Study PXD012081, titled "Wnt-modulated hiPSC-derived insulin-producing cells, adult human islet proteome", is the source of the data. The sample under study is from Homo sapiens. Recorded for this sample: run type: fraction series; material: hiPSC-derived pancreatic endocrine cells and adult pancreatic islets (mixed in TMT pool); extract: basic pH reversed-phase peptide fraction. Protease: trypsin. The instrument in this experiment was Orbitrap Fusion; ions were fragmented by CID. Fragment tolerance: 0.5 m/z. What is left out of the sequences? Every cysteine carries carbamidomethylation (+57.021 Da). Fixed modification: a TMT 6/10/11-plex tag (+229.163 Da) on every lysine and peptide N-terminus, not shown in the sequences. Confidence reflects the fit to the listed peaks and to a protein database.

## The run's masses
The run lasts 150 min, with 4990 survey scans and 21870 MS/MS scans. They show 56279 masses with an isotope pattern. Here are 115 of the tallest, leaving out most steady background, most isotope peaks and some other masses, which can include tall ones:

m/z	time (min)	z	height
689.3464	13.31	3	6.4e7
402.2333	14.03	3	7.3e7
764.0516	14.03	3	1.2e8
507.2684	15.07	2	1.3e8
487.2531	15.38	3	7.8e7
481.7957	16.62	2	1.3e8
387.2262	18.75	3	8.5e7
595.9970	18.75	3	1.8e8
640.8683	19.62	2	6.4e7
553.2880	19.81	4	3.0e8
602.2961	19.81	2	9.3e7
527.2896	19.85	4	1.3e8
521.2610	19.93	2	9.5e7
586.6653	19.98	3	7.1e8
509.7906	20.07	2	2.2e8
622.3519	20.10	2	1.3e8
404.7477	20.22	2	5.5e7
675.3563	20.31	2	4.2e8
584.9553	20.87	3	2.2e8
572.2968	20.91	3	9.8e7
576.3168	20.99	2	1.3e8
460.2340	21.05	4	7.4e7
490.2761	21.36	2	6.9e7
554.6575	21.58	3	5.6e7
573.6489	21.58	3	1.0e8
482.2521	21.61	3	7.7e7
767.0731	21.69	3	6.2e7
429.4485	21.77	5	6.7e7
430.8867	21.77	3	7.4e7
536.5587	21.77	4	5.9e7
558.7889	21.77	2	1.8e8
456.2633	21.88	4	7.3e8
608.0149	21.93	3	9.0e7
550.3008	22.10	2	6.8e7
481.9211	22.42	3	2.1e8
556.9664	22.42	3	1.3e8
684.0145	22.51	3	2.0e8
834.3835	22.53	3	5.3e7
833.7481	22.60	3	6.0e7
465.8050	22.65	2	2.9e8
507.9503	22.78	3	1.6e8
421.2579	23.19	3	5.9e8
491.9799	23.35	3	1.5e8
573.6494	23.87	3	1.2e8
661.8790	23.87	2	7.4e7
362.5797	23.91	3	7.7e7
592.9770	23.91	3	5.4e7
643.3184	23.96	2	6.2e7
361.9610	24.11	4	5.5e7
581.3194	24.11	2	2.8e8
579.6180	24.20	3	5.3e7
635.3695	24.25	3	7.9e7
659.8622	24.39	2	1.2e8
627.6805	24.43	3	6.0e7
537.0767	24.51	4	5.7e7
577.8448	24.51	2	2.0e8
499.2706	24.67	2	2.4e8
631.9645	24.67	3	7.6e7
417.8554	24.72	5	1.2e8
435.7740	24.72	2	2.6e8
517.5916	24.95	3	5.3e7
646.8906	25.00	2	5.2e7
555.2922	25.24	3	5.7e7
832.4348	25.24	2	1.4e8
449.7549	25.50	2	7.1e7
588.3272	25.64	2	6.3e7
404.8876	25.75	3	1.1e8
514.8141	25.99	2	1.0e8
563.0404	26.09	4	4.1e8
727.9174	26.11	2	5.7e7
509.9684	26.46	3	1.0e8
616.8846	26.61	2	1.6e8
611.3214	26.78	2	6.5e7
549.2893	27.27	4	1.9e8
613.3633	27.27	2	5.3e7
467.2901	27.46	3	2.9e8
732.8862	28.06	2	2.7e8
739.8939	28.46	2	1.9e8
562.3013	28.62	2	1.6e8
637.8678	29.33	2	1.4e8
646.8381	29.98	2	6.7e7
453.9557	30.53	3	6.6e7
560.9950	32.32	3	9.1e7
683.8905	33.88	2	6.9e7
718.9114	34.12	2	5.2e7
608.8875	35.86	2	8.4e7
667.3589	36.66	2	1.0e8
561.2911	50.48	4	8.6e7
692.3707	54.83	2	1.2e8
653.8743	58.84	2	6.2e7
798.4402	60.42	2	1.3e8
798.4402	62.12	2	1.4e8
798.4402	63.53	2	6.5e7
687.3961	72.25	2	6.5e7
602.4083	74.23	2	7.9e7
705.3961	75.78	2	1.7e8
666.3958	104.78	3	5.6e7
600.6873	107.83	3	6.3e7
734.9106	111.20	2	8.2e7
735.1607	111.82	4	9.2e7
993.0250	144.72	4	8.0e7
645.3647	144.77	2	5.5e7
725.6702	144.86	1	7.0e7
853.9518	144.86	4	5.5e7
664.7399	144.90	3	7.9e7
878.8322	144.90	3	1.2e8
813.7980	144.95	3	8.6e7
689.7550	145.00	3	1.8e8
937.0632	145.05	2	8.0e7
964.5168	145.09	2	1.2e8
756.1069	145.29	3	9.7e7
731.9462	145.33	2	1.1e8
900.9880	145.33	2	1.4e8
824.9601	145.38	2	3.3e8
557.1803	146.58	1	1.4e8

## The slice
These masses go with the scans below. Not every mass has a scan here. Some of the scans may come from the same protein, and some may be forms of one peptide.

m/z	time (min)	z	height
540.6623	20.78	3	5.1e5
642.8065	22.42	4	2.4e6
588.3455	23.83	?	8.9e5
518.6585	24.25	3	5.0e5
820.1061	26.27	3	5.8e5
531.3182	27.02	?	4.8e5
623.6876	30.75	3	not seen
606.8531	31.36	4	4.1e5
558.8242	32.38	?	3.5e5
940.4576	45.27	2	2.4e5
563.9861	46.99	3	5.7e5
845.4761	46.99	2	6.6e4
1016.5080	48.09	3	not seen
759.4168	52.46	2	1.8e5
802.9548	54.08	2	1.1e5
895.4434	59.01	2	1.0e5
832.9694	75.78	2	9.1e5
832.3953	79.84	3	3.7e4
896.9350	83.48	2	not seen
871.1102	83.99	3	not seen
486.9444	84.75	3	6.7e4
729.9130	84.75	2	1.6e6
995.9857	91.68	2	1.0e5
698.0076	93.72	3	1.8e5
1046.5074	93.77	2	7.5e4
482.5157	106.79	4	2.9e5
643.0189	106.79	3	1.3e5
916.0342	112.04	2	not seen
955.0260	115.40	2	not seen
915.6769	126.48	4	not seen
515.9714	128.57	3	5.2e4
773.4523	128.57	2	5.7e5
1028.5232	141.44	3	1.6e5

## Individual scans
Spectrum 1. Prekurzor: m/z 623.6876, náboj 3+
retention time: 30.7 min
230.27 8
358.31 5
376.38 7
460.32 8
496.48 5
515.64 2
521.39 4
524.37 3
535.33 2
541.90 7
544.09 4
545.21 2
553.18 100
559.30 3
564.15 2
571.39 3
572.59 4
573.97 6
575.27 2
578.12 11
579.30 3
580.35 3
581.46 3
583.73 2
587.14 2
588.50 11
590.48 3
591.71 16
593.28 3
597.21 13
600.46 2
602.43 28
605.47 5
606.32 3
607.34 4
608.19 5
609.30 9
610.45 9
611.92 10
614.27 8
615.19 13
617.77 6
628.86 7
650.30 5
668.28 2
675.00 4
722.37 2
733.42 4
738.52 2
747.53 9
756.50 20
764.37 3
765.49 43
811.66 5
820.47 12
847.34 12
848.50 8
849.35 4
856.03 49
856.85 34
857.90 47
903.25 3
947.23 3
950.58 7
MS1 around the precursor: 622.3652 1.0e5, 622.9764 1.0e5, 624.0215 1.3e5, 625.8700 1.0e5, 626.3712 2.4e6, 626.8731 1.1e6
Fragment annotation: 376.38 [y1 +K]; 733.42 [y2 +K]; 460.32 [y3 2+ +W]; 524.37 [y4 2+ +Q]; 553.18 [y5 2+ +G]; 675.00 [y7 2+ +ED]; 756.50 [y8 2+ +Y]; 521.39 [b2 +QY]; 650.30 [b3 +E]; 765.49 [b4 +D]; 950.58 [b6 +GQ]; 747.53 [b8 2+ or y8-H2O 2+]
Sequences that fit:
#1 QYEDGQWKK, probability 0.99

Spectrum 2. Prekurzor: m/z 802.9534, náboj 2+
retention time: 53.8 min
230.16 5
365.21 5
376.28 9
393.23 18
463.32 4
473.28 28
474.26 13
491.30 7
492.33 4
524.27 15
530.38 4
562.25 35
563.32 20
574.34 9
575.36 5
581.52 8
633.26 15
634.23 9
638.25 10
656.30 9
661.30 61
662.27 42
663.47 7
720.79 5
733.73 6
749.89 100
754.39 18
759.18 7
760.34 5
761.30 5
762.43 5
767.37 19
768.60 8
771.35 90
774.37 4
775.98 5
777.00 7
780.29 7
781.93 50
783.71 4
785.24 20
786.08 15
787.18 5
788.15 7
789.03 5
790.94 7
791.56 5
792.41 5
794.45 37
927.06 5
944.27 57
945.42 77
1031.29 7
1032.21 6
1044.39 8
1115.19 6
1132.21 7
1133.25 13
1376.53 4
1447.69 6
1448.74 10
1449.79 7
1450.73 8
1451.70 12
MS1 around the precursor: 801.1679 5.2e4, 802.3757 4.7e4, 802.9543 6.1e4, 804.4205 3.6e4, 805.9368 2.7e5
Fragment annotation: 376.28 [y1 +K]; 473.28 [y2 +P]; 574.34 [y3 +T]; 491.30 [b3 +GGF]; 562.25 [b4 +A]; 661.30 [b5 +V]; 463.32 [a3]; 633.26 [a5]
Sequences that fit:
#1 GGFAVPSGETPK, probability 0.95

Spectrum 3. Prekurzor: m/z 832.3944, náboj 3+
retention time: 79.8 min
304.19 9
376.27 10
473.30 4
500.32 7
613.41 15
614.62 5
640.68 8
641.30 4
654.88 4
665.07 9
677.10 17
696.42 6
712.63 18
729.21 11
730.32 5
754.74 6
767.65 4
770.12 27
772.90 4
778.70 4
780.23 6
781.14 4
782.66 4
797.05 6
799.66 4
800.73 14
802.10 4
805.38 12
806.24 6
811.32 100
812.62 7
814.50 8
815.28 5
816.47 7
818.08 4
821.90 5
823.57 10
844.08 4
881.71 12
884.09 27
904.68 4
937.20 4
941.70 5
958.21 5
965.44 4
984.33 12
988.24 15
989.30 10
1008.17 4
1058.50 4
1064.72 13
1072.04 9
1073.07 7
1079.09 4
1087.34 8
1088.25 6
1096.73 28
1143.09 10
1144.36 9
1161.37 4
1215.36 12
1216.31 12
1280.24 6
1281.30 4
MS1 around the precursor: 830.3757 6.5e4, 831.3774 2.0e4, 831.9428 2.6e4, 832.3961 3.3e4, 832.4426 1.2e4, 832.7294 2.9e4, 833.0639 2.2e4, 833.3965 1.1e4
Fragment annotation: 729.21 [y5]; 844.08 [y6 +D]; 1072.04 [y8 +DI]; 1143.09 [y9 +A]; 1280.24 [y10 +H]; 640.68 [y10 2+]; 941.70 [y15 2+]; 988.24 [b7]; 1087.34 [b8 +V]; 1215.36 [b9 +Q]; 677.10 [b10 2+ +H]; 712.63 [b11 2+ +A]; 770.12 [b12 2+ +D]; 965.44 [b15 2+ +IDY]; 1096.73 [b17 2+ +M(ox)D]; 884.09 [b14 2+ or y14-H2O 2+]; 730.32 [y5 isotope]; 989.30 [b7 isotope]; 1073.07 [y8 isotope]; 1088.25 [b8 isotope]; 1281.30 [y10 isotope]
Sequences that fit:
#1 AAQLPYDVQHADIDYM(ox)DER, probability 0.99

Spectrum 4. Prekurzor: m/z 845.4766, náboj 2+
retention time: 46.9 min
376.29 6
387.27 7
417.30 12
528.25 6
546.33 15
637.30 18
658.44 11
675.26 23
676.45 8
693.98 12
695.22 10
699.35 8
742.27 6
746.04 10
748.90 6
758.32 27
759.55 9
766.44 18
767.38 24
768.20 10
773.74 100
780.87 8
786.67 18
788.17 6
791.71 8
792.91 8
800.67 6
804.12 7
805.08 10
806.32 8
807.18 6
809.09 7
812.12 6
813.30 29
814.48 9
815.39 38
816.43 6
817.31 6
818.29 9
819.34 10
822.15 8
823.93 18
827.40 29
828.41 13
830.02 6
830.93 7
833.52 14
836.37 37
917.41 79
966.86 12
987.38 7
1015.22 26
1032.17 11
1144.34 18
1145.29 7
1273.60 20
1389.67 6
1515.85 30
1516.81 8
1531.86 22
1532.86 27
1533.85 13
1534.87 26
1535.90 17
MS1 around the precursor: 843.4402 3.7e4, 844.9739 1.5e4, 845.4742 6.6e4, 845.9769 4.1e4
Fragment annotation: 417.30 [y3 +LER]; 546.33 [y4 +E]; 675.26 [y5 +E]; 917.41 [y7 +LE]; 1389.67 [y9 +KD]; 658.44 [b2 +AK]; 773.74 [b3 +D]; 1273.60 [b7]; 637.30 [b7 2+]; 693.98 [b8 2+ +L]; 1515.85 [b9 +E]; 758.32 [b9 2+]; 528.25 [y4-H2O]; 836.37 [p-H2O 2+]; 676.45 [y5 isotope]; 1516.81 [b9 isotope]
Sequences that fit:
#1 AKDLEEELER, probability 0.99

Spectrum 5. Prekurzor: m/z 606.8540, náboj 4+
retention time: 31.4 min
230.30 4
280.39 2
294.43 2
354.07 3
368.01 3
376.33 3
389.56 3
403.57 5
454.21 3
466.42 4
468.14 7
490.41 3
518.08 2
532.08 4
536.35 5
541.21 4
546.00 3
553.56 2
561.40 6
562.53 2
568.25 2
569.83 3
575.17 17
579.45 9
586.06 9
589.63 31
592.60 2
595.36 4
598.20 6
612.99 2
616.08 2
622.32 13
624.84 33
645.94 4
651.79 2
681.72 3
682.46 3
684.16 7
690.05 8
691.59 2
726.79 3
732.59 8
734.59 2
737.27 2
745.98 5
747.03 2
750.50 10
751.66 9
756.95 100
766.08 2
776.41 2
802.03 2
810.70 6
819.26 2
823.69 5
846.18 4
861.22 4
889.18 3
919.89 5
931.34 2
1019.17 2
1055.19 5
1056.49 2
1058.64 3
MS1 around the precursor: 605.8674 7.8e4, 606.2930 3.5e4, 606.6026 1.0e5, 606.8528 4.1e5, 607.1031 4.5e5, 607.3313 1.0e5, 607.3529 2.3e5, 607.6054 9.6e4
Fragment annotation: 376.33 [y1 +K]; 490.41 [y2 +N]; 561.40 [y3 +A]; 690.05 [y4 +E]; 745.98 [y9 2+]; 846.18 [y11 2+ +AE]; 734.59 [b2 +KF]; 589.63 [b6 2+]; 579.45 [b9 3+ +AKE]; 622.32 [b10 3+ +E]; 624.84 [b7 2+ or y7 2+]; 562.53 [y3 isotope]
Sequences that fit:
#1 KFAEQDAKEEANK, probability 0.99

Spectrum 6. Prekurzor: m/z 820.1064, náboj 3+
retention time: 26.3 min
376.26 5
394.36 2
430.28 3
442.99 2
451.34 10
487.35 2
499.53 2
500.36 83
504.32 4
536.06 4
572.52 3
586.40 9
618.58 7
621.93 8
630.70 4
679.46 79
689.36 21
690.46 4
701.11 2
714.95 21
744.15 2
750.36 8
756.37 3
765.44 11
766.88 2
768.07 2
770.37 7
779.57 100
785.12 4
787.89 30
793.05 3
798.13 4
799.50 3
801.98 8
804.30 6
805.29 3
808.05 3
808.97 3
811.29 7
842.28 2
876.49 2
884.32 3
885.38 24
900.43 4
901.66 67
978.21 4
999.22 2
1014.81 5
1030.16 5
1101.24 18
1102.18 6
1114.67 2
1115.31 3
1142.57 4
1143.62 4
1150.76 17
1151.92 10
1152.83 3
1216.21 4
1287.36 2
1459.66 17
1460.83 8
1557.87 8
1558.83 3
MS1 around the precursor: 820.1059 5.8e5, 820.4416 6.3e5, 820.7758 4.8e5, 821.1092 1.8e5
Fragment annotation: 376.26 [y1 +K]; 504.32 [y2 +Q]; 618.58 [y3 +N]; 689.36 [y4 +A]; 804.30 [y5 +D]; 901.66 [y6 +P]; 451.34 [y6 2+]; 1459.66 [y12]; 787.89 [y13 2+ +D]; 430.28 [b2 +AE]; 500.36 [b5 2+ +KPD]; 586.40 [b7 2+ +AT]; 621.93 [b8 2+ +A]; 679.46 [b9 2+ +D]; 714.95 [b10 2+ +A]; 1557.87 [b11 +E]; 779.57 [b11 2+]; 885.38 [b13 2+ +PD]; 978.21 [b15 2+ +AN]; 487.35 [y2-NH3]; 690.46 [y4 isotope]; 805.29 [y5 isotope]; 1460.83 [y12 isotope]; 1558.83 [b11 isotope]
Sequences that fit:
#1 AEKPDATADAEPDANQK, probability 0.99

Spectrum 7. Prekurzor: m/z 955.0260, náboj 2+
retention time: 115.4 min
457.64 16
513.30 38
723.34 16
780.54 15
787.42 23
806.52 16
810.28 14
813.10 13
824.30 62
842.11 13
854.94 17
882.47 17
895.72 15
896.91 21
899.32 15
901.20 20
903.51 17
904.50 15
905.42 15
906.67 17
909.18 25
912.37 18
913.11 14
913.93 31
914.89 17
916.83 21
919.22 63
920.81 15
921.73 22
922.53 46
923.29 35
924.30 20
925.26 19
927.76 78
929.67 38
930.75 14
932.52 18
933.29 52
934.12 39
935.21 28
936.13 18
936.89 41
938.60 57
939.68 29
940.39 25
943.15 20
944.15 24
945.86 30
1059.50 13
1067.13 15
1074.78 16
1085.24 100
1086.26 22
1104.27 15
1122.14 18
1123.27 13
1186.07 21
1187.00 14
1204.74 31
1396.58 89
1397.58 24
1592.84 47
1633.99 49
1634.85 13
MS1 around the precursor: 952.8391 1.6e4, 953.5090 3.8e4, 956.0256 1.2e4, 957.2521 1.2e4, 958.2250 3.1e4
Fragment annotation: 1085.24 [y10]; 1396.58 [y13 +PLT]; 1592.84 [y15 +PV]; 513.30 [b3 +SPV]; 723.34 [b5 +PL]; 824.30 [b6 +T]; 921.73 [b7 +P]; 1633.99 [b14]; 806.52 [b6-H2O]; 903.51 [b7-H2O]; 945.86 [p-H2O 2+]; 1086.26 [y10 isotope]; 1397.58 [y13 isotope]; 1634.85 [b14 isotope]
Sequences that fit:
#1 SPVPLTPPGCVALDTR, probability 0.70
#2 another sequence or form, probability 0.30

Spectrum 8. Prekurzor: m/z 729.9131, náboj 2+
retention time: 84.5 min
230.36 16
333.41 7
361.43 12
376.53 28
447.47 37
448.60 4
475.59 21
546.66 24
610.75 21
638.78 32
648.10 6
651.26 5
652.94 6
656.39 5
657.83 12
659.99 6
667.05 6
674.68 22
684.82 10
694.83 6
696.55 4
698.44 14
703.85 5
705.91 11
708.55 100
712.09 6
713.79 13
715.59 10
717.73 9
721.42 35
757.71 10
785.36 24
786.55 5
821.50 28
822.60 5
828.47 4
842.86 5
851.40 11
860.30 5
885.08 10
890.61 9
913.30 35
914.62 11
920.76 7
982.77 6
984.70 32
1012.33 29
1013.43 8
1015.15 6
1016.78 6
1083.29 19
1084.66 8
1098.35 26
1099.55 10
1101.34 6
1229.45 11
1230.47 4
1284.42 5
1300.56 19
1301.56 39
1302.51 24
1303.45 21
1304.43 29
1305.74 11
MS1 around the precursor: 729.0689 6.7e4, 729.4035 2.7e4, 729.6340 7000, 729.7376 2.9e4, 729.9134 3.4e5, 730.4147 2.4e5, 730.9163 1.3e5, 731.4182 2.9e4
Fragment annotation: 376.53 [y1 +K]; 546.66 [y3 +VA]; 674.68 [y4 +Q]; 821.50 [y5 +F]; 984.70 [y6 +Y]; 361.43 [b1 +M]; 475.59 [b2 +N]; 638.78 [b3 +Y]; 785.36 [b4 +F]; 913.30 [b5 +Q]; 333.41 [a1]; 447.47 [y2 or a2]; 786.55 [b4 isotope]; 822.60 [y5 isotope]
Sequences that fit:
#1 MNYFQVAK, probability 0.99

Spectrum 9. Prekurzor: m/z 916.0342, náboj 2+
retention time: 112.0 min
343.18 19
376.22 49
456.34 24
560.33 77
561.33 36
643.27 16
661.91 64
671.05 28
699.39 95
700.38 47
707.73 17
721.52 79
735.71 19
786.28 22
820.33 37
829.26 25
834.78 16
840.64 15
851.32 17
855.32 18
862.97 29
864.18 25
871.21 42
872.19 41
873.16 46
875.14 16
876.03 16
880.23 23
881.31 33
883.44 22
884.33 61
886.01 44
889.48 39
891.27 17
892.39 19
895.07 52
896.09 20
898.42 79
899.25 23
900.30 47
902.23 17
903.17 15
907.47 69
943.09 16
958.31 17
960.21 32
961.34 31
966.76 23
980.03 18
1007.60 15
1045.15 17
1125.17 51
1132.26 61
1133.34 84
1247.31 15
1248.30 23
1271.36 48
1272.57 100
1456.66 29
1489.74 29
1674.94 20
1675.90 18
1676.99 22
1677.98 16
Fragment annotation: 376.22 [y1 +K]; 560.33 [y3 +LA]; 871.21 [y6 +PVD]; 958.31 [y7 +S]; 1045.15 [y8 +S]; 1132.26 [y9 +S]; 1247.31 [y10 +D]; 343.18 [b1 +L]; 699.39 [b4 +LQD]; 786.28 [b5 +S]; 873.16 [b6 +S]; 960.21 [b7 +S]; 1271.36 [b10 +PVD]; 735.71 [y12-H2O 2+]; 855.32 [b6-H2O]; 943.09 [b7-NH3]; 671.05 [a4]; 561.33 [y3 isotope]; 700.38 [b4 isotope]
Sequences that fit:
#1 LLQDSSSPVDLAK, probability 0.99

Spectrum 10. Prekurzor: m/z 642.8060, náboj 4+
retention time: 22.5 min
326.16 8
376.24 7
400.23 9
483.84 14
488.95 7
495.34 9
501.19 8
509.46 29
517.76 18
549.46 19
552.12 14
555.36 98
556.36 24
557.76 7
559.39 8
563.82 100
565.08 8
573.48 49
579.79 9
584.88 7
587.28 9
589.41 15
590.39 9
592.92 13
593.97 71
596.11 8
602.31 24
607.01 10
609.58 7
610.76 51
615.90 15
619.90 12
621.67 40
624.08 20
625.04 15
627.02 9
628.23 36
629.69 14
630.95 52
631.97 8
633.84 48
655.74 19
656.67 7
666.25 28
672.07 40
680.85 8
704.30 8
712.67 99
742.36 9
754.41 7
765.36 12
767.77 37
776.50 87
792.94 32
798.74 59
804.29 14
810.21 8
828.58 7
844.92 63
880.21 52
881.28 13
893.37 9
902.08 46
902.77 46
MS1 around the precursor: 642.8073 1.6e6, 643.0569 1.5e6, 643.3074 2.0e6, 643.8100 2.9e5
Fragment annotation: 624.08 [y5]; 810.21 [y7 +GE]; 483.84 [y8 2+ +R]; 655.74 [y11 2+ +TNE]; 712.67 [y12 2+ +I]; 776.50 [y13 2+ +Q]; 844.92 [y14 2+ +H]; 563.82 [y14 3+]; 902.08 [y15 2+ +D]; 555.36 [b4]; 765.36 [b6 +PL]; 509.46 [b8 2+ +DH]; 573.48 [b9 2+ +Q]; 629.69 [b10 2+ +I]; 798.74 [b20 3+]; 607.01 [y5-NH3]; 880.21 [b7 or b14 2+]; 556.36 [b4 isotope]
Sequences that fit:
#1 GPGNPLDHQITNERGESSCDR, probability 0.99

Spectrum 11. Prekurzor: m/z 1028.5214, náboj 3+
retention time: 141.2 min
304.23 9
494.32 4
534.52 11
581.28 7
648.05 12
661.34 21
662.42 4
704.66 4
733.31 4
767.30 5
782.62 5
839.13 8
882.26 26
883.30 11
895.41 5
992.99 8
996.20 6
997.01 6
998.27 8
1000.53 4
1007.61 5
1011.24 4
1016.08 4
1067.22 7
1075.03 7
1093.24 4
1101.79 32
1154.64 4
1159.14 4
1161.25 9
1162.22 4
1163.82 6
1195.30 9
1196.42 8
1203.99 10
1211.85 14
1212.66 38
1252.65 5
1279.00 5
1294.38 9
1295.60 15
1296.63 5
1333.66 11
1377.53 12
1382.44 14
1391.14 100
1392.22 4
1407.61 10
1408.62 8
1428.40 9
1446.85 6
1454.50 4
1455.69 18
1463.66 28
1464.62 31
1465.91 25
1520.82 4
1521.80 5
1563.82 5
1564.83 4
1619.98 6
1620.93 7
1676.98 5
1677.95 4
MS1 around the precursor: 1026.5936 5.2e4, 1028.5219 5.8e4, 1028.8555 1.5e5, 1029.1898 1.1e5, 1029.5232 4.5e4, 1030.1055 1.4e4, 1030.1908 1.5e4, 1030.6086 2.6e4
Fragment annotation: 304.23 [y2 +ER]; 661.34 [y5 +LED]; 1464.62 [y10]; 1563.82 [y11 +V]; 782.62 [y11 2+]; 895.41 [y13 2+ +IL]; 1101.79 [y17 2+]; 1159.14 [y18 2+ +D]; 1295.60 [y20 2+ +SW]; 1377.53 [y21 2+ +Y]; 494.32 [b2 +TY]; 581.28 [b3 +S]; 767.30 [b4 +W]; 882.26 [b5 +D]; 996.20 [b6 +N]; 534.52 [b7 2+ +A]; 1195.30 [b8 +Q]; 1294.38 [b9 +V]; 648.05 [b9 2+]; 1520.82 [b11 +IL]; 1619.98 [b12 +V]; 1154.64 [b16 2+]; 1211.85 [b17 2+ +D]; 1333.66 [b19 2+ +LE]; 1391.14 [b20 2+ +D]; 1455.69 [b21 2+ +E]; 839.13 [y12 2+ or b13 2+]; 1407.61 [y9 or b10]; 662.42 [y5 isotope]; 883.30 [b5 isotope]; 1196.42 [b8 isotope]; 1521.80 [b11 isotope]; 1564.83 [y11 isotope]; 1620.93 [b12 isotope]
Sequences that fit:
#1 TYSWDNAQVILVGNKCDLEDER, probability 0.99

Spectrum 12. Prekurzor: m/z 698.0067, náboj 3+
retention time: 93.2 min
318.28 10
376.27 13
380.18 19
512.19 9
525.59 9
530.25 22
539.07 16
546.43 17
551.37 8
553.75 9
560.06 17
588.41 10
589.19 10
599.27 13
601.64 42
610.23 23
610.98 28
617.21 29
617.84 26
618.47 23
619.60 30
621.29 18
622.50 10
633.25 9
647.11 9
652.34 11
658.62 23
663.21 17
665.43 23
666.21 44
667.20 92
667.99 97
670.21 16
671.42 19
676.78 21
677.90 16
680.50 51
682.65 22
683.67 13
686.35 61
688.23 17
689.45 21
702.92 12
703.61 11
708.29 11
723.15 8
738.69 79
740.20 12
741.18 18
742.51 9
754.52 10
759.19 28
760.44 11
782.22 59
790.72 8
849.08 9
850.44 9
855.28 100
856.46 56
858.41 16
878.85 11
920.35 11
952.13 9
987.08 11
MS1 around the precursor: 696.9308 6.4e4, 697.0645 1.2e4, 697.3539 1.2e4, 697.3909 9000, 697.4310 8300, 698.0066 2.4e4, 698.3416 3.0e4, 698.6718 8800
Fragment annotation: 318.28 [y3 +PTT]; 530.25 [y5 +PD]; 617.21 [y6 +S]; 688.23 [y7 +A]; 759.19 [y8 +A]; 858.41 [y9 +V]; 740.20 [b4]; 855.28 [b5 +D]; 617.84 [b9 2+]; 667.20 [b10 2+ +V]; 702.92 [b11 2+ +A]; 738.69 [b12 2+ +A]; 782.22 [b13 2+ +S]; 987.08 [b17 2+]; 670.21 [y7-H2O]; 512.19 [a2 or y5-H2O]; 856.46 [b5 isotope]
Sequences that fit:
#1 YFEADPPGQVAASPDPTT, probability 0.90

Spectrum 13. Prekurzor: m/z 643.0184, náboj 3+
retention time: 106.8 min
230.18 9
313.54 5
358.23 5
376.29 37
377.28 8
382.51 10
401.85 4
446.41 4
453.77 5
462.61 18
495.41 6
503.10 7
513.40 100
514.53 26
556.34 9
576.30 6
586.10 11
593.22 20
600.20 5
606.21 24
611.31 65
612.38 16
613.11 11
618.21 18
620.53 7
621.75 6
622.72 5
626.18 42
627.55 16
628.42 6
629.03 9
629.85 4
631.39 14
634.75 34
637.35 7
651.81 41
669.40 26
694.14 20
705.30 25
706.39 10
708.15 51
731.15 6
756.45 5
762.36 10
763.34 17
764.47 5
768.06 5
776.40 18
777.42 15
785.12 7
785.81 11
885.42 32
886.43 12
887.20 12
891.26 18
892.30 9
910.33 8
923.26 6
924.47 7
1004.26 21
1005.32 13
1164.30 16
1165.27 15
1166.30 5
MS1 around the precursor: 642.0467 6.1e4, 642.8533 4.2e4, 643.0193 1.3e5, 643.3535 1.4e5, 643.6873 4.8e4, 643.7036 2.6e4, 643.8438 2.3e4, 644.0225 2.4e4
Fragment annotation: 376.29 [y1 +K]; 513.40 [y2 +H]; 626.18 [y3 +L]; 313.54 [y3 2+]; 763.34 [y4 +H]; 923.26 [y5 +C]; 462.61 [y5 2+]; 785.81 [y10 2+]; 576.30 [b3 +QFA]; 705.30 [b4 +E]; 891.26 [b5 +W]; 446.41 [b5 2+]; 1004.26 [b6 +I]; 1164.30 [b7 +C]; 651.81 [b8 2+ +H]; 708.15 [b9 2+ +L]; 776.40 [b10 2+ or y10-H2O 2+]; 377.28 [y1 isotope]; 514.53 [y2 isotope]; 706.39 [b4 isotope]; 764.47 [y4 isotope]; 892.30 [b5 isotope]; 1005.32 [b6 isotope]
Sequences that fit:
#1 QFAEWICHLHK, probability 0.99

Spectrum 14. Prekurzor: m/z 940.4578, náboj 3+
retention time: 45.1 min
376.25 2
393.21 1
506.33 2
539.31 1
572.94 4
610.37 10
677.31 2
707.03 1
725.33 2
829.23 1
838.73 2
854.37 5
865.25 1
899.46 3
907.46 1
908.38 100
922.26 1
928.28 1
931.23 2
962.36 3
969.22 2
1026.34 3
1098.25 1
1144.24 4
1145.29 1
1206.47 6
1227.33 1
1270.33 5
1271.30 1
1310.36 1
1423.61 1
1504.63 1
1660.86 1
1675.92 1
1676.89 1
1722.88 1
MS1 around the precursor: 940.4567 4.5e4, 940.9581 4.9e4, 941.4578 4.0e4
Fragment annotation: 572.94 [y12 2+]
Sequences that fit:
#1 SSTATPGVTSGPSASGTPPSEGGGGSFPR, probability 0.60
#2 another sequence or form, probability 0.40

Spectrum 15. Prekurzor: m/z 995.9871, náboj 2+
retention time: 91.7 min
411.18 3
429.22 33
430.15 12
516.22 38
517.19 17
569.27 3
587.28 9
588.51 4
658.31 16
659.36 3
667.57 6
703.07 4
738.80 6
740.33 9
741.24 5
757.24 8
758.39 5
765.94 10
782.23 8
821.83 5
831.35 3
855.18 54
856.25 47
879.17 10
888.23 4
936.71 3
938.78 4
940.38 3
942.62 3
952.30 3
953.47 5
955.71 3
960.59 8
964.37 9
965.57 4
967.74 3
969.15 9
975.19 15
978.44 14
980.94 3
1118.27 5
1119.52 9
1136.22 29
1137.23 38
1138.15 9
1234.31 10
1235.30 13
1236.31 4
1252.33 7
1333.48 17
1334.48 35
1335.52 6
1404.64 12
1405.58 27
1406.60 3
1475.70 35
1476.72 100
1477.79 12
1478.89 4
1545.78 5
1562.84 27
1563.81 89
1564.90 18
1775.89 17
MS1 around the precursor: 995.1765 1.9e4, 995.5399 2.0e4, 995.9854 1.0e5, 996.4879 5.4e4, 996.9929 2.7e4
Compared with scan 12, the neutral mass is about 101.04 Da lighter. Shared peaks include that scan's b4 and b5. Shifted by that mass: that scan's y5 to 429.22 (y4 here), y6 to 516.22 (y5 here), y7 to 587.28 (y6 here), y8 to 658.31 (y7 here), y9 to 757.24 (y8 here).
Fragment annotation: 429.22 [y4]; 516.22 [y5 +S]; 587.28 [y6 +A]; 658.31 [y7 +A]; 757.24 [y8 +V]; 1136.22 [y12]; 740.33 [b4]; 855.18 [b5 +D]; 952.30 [b6 +P]; 1333.48 [b10]; 1404.64 [b11 +A]; 1475.70 [b12 +A]; 1562.84 [b13 +S]; 411.18 [y4-H2O]; 569.27 [y6-H2O]; 1119.52 [y12-NH3]; 1545.78 [b13-NH3]; 430.15 [y4 isotope]; 517.19 [y5 isotope]; 659.36 [y7 isotope]; 741.24 [b4 isotope]
Sequences that fit:
#1 YFEADPPGQVAASPDPT, probability 0.99

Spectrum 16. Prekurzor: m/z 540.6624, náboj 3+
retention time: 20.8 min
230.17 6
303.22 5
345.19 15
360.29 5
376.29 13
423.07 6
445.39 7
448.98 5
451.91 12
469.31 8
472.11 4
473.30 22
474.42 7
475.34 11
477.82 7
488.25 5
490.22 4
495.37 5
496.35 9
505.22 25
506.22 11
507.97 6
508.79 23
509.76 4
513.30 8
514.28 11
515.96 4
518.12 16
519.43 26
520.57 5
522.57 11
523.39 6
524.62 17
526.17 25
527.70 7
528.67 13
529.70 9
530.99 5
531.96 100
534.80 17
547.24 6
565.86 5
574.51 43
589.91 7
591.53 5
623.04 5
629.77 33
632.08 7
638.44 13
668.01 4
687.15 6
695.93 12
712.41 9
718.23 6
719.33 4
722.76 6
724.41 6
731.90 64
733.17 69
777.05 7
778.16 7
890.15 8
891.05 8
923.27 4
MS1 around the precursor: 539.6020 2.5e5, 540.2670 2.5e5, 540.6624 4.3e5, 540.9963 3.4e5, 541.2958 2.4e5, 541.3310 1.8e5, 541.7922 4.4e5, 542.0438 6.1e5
Fragment annotation: 376.29 [y1 +K]; 526.17 [y5 2+]; 574.51 [y6 2+ +P]; 638.44 [y7 2+ +Q]; 345.19 [b1 +D]; 473.30 [b2 +Q]; 724.41 [b5 +PPG]; 623.04 [b7 2+ +YK]; 534.80 [p-H2O 3+]; 474.42 [b2 isotope]
Sequences that fit:
#1 DQPPGYKK, probability 0.99

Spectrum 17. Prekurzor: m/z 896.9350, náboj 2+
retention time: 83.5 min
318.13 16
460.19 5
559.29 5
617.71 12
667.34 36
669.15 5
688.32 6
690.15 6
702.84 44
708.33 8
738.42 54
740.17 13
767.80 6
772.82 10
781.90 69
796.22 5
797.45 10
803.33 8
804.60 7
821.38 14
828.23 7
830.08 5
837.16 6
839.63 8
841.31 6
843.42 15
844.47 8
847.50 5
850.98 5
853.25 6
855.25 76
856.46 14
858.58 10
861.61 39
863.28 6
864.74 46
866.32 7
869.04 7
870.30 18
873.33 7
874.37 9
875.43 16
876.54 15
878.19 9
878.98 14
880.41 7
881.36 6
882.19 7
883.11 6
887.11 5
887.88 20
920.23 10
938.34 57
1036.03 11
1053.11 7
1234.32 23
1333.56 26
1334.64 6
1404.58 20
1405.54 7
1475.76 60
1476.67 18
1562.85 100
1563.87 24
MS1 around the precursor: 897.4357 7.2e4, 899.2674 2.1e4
Relative to scan 15, this peptide measures about 198.10 Da lighter. The peaks in common include that scan's b4, b5, b10, b11, b12 and b13. Moved by the same mass: scan 15's y5 to 318.13 (y3 here), y7 to 460.19 (y5 here), y8 to 559.29 (y6 here), y12 to 938.34 (y10 here).
Fragment annotation: 318.13 [y3 +SPD]; 460.19 [y5 +AA]; 559.29 [y6 +V]; 841.31 [y9 +PGQ]; 938.34 [y10 +P]; 740.17 [b4]; 855.25 [b5 +D]; 1234.32 [b9]; 1333.56 [b10 +V]; 1404.58 [b11 +A]; 1475.76 [b12 +A]; 1562.85 [b13 +S]; 920.23 [y10-H2O]; 837.16 [b5-H2O]; 887.88 [p-H2O 2+]; 1334.64 [b10 isotope]; 1405.54 [b11 isotope]; 1476.67 [b12 isotope]; 1563.87 [b13 isotope]
Sequences that fit:
#1 YFEADPPGQVAASPD, probability 0.99

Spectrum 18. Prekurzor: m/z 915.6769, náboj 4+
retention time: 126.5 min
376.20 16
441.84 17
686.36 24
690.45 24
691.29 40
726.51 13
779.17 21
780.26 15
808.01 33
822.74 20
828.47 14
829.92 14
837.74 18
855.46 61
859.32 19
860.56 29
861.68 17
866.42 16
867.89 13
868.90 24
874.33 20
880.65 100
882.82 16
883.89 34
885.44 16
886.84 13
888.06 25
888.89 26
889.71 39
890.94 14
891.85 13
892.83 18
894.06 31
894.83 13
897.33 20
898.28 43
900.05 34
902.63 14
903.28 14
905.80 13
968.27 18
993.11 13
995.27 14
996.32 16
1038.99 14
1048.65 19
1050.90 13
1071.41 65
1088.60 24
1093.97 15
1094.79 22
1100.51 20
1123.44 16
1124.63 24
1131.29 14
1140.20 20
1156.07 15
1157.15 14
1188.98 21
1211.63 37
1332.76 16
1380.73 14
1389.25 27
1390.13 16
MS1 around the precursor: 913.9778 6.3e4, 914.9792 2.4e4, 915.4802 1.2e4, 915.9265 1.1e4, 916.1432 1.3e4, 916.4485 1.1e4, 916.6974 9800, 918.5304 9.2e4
Fragment annotation: no assignments
Sequences that fit: none found

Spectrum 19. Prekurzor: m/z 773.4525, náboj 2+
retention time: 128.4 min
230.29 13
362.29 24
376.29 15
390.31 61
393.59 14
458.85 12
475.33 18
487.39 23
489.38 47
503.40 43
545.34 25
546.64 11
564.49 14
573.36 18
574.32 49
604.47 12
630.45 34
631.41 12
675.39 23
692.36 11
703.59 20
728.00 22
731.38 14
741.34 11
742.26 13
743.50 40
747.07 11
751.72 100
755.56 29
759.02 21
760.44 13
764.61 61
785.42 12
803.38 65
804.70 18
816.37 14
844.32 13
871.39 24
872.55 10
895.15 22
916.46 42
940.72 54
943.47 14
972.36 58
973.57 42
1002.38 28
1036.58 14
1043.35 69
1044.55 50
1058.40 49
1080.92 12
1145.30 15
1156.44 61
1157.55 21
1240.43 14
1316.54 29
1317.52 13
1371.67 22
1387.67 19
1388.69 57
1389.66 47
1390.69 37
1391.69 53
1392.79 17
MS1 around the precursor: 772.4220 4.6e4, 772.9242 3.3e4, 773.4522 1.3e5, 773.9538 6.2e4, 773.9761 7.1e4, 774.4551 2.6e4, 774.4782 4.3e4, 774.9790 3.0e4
Fragment annotation: 573.36 [y5]; 630.45 [y6 +G]; 743.50 [y7 +L]; 871.39 [y8 +Q]; 972.36 [y9 +T]; 1043.35 [y10 +A]; 1156.44 [y11 +L]; 390.31 [b1 +C]; 503.40 [b2 +L]; 574.32 [b3 +A]; 675.39 [b4 +T]; 803.38 [b5 +Q]; 916.46 [b6 +L]; 1371.67 [b11]; 785.42 [b5-H2O]; 362.29 [a1]; 475.33 [a2]; 764.61 [p-H2O 2+]; 631.41 [y6 isotope]; 872.55 [y8 isotope]; 1157.55 [y11 isotope]
Sequences that fit:
#1 CLATQLGATLLR, probability 0.99

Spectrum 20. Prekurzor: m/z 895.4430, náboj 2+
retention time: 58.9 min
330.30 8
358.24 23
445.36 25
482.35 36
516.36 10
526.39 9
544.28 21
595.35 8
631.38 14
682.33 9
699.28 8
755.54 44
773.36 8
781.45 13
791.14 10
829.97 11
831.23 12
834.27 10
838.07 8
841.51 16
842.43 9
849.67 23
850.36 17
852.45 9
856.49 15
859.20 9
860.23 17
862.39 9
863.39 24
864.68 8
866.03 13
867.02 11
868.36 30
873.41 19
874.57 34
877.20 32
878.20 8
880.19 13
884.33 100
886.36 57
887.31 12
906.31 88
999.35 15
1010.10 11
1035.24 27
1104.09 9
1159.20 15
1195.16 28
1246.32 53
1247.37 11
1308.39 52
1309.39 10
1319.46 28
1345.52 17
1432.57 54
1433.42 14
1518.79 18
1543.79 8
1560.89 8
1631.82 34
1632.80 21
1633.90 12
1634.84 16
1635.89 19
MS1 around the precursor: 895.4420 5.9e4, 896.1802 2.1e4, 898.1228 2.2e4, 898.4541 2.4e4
Fragment annotation: 482.35 [y4]; 595.35 [y5 +I]; 755.54 [y6 +C]; 884.33 [y7 +E]; 999.35 [y8 +D]; 1159.20 [y9 +C]; 1246.32 [y10 +S]; 1345.52 [y11 +V]; 1432.57 [y12 +S]; 358.24 [b1 +Q]; 445.36 [b2 +S]; 544.28 [b3 +V]; 631.38 [b4 +S]; 791.14 [b5 +C]; 906.31 [b6 +D]; 1035.24 [b7 +E]; 1308.39 [b9 +CI]; 1518.79 [b11 +PL]; 526.39 [b3-H2O]; 773.36 [b5-H2O]; 330.30 [a1]; 516.36 [a3]; 886.36 [p-H2O 2+]; 1247.37 [y10 isotope]; 1309.39 [b9 isotope]; 1433.42 [y12 isotope]
Sequences that fit:
#1 QSVSCDECIPLPR, probability 0.99

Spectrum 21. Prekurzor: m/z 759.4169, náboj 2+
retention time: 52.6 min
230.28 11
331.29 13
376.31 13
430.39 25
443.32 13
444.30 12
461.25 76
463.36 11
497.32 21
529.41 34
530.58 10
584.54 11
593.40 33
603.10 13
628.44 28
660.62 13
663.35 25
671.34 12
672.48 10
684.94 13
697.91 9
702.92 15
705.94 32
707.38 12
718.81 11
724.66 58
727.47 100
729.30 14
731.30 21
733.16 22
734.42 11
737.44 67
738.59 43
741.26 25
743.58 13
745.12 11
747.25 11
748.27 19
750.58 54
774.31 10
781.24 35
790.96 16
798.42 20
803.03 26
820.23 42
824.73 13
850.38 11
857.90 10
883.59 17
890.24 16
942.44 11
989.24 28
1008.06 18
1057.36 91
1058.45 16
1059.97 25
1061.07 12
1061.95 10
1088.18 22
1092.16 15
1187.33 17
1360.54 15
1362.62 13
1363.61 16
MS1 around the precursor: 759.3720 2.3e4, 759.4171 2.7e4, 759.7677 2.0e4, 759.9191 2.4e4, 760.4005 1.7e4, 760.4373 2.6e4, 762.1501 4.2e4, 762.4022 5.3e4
Fragment annotation: 461.25 [y4]; 890.24 [y7 +QWD]; 989.24 [y8 +V]; 331.29 [b1 +T]; 430.39 [b2 +V]; 529.41 [b3 +V]; 628.44 [b4 +V]; 942.44 [b6 +QW]; 1057.36 [b7 +D]; 443.32 [y4-H2O]; 750.58 [p-H2O 2+]; 530.58 [b3 isotope]; 1058.45 [b7 isotope]
Sequences that fit:
#1 TVVVQWDQGTR, probability 0.99

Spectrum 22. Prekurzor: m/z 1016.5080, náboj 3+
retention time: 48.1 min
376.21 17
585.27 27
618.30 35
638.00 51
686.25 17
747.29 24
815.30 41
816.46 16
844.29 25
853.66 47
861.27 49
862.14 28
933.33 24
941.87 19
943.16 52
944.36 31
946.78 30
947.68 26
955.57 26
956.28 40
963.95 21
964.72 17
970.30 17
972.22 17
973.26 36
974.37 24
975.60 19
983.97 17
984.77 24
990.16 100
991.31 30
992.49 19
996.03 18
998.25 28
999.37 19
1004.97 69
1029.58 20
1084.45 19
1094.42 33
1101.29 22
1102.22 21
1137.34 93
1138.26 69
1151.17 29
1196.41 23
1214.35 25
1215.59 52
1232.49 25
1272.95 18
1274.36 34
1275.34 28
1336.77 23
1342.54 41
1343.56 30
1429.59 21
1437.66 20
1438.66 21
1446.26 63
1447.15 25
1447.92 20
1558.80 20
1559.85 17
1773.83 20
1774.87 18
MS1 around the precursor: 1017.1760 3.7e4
Fragment annotation: 376.21 [y1 +K]; 618.30 [y3 +NQ]; 747.29 [y4 +E]; 861.27 [y5 +N]; 990.16 [y6 +E]; 1137.34 [y7 +F]; 1274.36 [y8 +H]; 853.66 [y12 2+]; 1232.49 [y19 2+]; 585.27 [b3 +NLQ]; 686.25 [b4 +T]; 815.30 [b5 +E]; 943.16 [b6 +Q]; 1101.29 [b8 +AS]; 1214.35 [b9 +L]; 1342.54 [b10 +Q]; 1429.59 [b11 +S]; 1558.80 [b12 +E]; 1773.83 [b14 +NT]; 956.28 [b15 2+ +H]; 1029.58 [b16 2+ +F]; 1094.42 [b17 2+ +E]; 1151.17 [b18 2+ +N]; 1215.59 [b19 2+ +E]; 1272.95 [b20 2+ +N]; 1336.77 [b21 2+ +Q]; 972.22 [y6-H2O]; 1084.45 [b8-NH3]; 1196.41 [b9-H2O]; 946.78 [b15-H2O 2+]; 844.29 [y5-NH3 or y12-H2O 2+]; 816.46 [b5 isotope]; 862.14 [y5 isotope]; 944.36 [b6 isotope]; 991.31 [y6 isotope]; 1138.26 [y7 isotope]; 1275.34 [y8 isotope]; 1343.56 [b10 isotope]; 1559.85 [b12 isotope]; 1774.87 [b14 isotope]
Sequences that fit:
#1 NLQTEQASLQSENTHFENENQK, probability 0.99

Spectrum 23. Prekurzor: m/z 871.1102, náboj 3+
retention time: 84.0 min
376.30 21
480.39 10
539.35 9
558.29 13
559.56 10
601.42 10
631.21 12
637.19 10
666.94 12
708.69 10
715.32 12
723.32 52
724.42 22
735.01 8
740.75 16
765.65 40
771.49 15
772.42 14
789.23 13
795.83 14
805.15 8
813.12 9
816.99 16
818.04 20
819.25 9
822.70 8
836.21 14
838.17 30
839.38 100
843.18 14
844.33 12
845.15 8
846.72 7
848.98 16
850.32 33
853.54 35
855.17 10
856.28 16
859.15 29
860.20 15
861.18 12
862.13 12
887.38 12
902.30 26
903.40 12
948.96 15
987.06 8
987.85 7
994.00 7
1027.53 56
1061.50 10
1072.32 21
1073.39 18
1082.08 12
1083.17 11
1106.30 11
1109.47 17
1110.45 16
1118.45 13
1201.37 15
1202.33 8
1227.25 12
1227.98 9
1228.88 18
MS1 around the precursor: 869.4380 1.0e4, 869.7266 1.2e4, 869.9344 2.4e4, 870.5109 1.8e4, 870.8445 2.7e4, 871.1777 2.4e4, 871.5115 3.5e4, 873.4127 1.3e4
Fragment annotation: 723.32 [y4]; 838.17 [y5 +D]; 855.17 [y13 2+]; 631.21 [b4]; 789.23 [b6 +SA]; 902.30 [b7 +L]; 1072.32 [b9 +GL]; 1201.37 [b10 +E]; 601.42 [b10 2+]; 765.65 [b13 2+ +AQE]; 822.70 [b14 2+ +D]; 887.38 [b15 2+ +E]; 1118.45 [b19 2+]; 1109.47 [b19-H2O 2+]; 724.42 [y4 isotope]; 903.40 [b7 isotope]; 1073.39 [b9 isotope]; 1202.33 [b10 isotope]
Sequences that fit:
#1 SSQVSALGLEAQEDEDPSYK, probability 0.99

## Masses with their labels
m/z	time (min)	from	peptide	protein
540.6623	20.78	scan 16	DQPPGYKK	MGAM
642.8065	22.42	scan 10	GPGNPLDHQITNERGESSCDR	MIA2
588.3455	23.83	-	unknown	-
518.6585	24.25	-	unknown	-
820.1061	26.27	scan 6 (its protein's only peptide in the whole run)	AEKPDATADAEPDANQK	SPEN (rests on one peptide)
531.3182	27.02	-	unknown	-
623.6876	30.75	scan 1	QYEDGQWKK	MPRIP
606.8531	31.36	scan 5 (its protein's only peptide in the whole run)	KFAEQDAKEEANK	FKBP5 (rests on one peptide)
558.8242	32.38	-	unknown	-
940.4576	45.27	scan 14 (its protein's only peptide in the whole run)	SSTATPGVTSGPSASGTPPSEGGGGSFPR (uncertain)	RGL2, if the peptide is right (rests on one peptide)
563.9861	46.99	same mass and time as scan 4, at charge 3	AKDLEEELER	MIA2 (or a close relative)
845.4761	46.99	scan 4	AKDLEEELER	MIA2 (or a close relative)
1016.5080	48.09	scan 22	NLQTEQASLQSENTHFENENQK	MIA2
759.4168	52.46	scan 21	TVVVQWDQGTR	MIB2
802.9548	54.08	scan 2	GGFAVPSGETPK	FIGNL2
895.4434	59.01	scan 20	QSVSCDECIPLPR	PTPA
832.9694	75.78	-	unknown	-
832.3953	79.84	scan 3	AAQLPYDVQHADIDYM(ox)DER	MGAM
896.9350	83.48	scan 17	YFEADPPGQVAASPD	DNPH1
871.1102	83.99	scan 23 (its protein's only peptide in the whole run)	SSQVSALGLEAQEDEDPSYK	ARHGEF35 (or a close relative) (rests on one peptide)
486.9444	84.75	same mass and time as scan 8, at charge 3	MNYFQVAK	USP7
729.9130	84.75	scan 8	MNYFQVAK	USP7
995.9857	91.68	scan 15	YFEADPPGQVAASPDPT	DNPH1
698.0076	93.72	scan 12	YFEADPPGQVAASPDPTT	DNPH1
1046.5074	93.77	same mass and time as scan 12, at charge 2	YFEADPPGQVAASPDPTT	DNPH1
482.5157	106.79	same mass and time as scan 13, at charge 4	QFAEWICHLHK	MTREX
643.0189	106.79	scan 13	QFAEWICHLHK	MTREX
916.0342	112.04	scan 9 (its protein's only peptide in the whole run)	LLQDSSSPVDLAK	NCOA2 (rests on one peptide)
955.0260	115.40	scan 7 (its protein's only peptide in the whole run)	SPVPLTPPGCVALDTR (uncertain)	MPV17L2, if the peptide is right (rests on one peptide)
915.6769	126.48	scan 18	unknown	-
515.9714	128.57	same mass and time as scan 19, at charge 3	CLATQLGATLLR	FIGNL2
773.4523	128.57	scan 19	CLATQLGATLLR	FIGNL2
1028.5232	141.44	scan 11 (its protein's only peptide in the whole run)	TYSWDNAQVILVGNKCDLEDER	RAB3D (rests on one peptide)

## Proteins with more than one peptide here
- Scans 2 and 19: 2 peptides of Fidgetin-like protein 2 (FIGNL2, A6NMB9). These scans cover residues 357-368 and 444-455 of its 653 residues.
- Scans 3 and 16: 2 peptides of Maltase-glucoamylase (MGAM, O43451). These scans cover residues 402-420 and 1157-1164 of its 2753 residues.
- Scans 4, 10 and 22: 3 peptides of Melanoma inhibitory activity protein 2 (MIA2, Q96PC5). These scans cover residues 964-985, 1043-1052 and 1169-1189 of its 1412 residues. 1 of the peptides could also come from a close relative.
- Scans 12, 15 and 17: 3 peptides of 5-hydroxymethyl-dUMP N-hydrolase (DNPH1, O43598). These scans cover residues 157-174 of its 174 residues.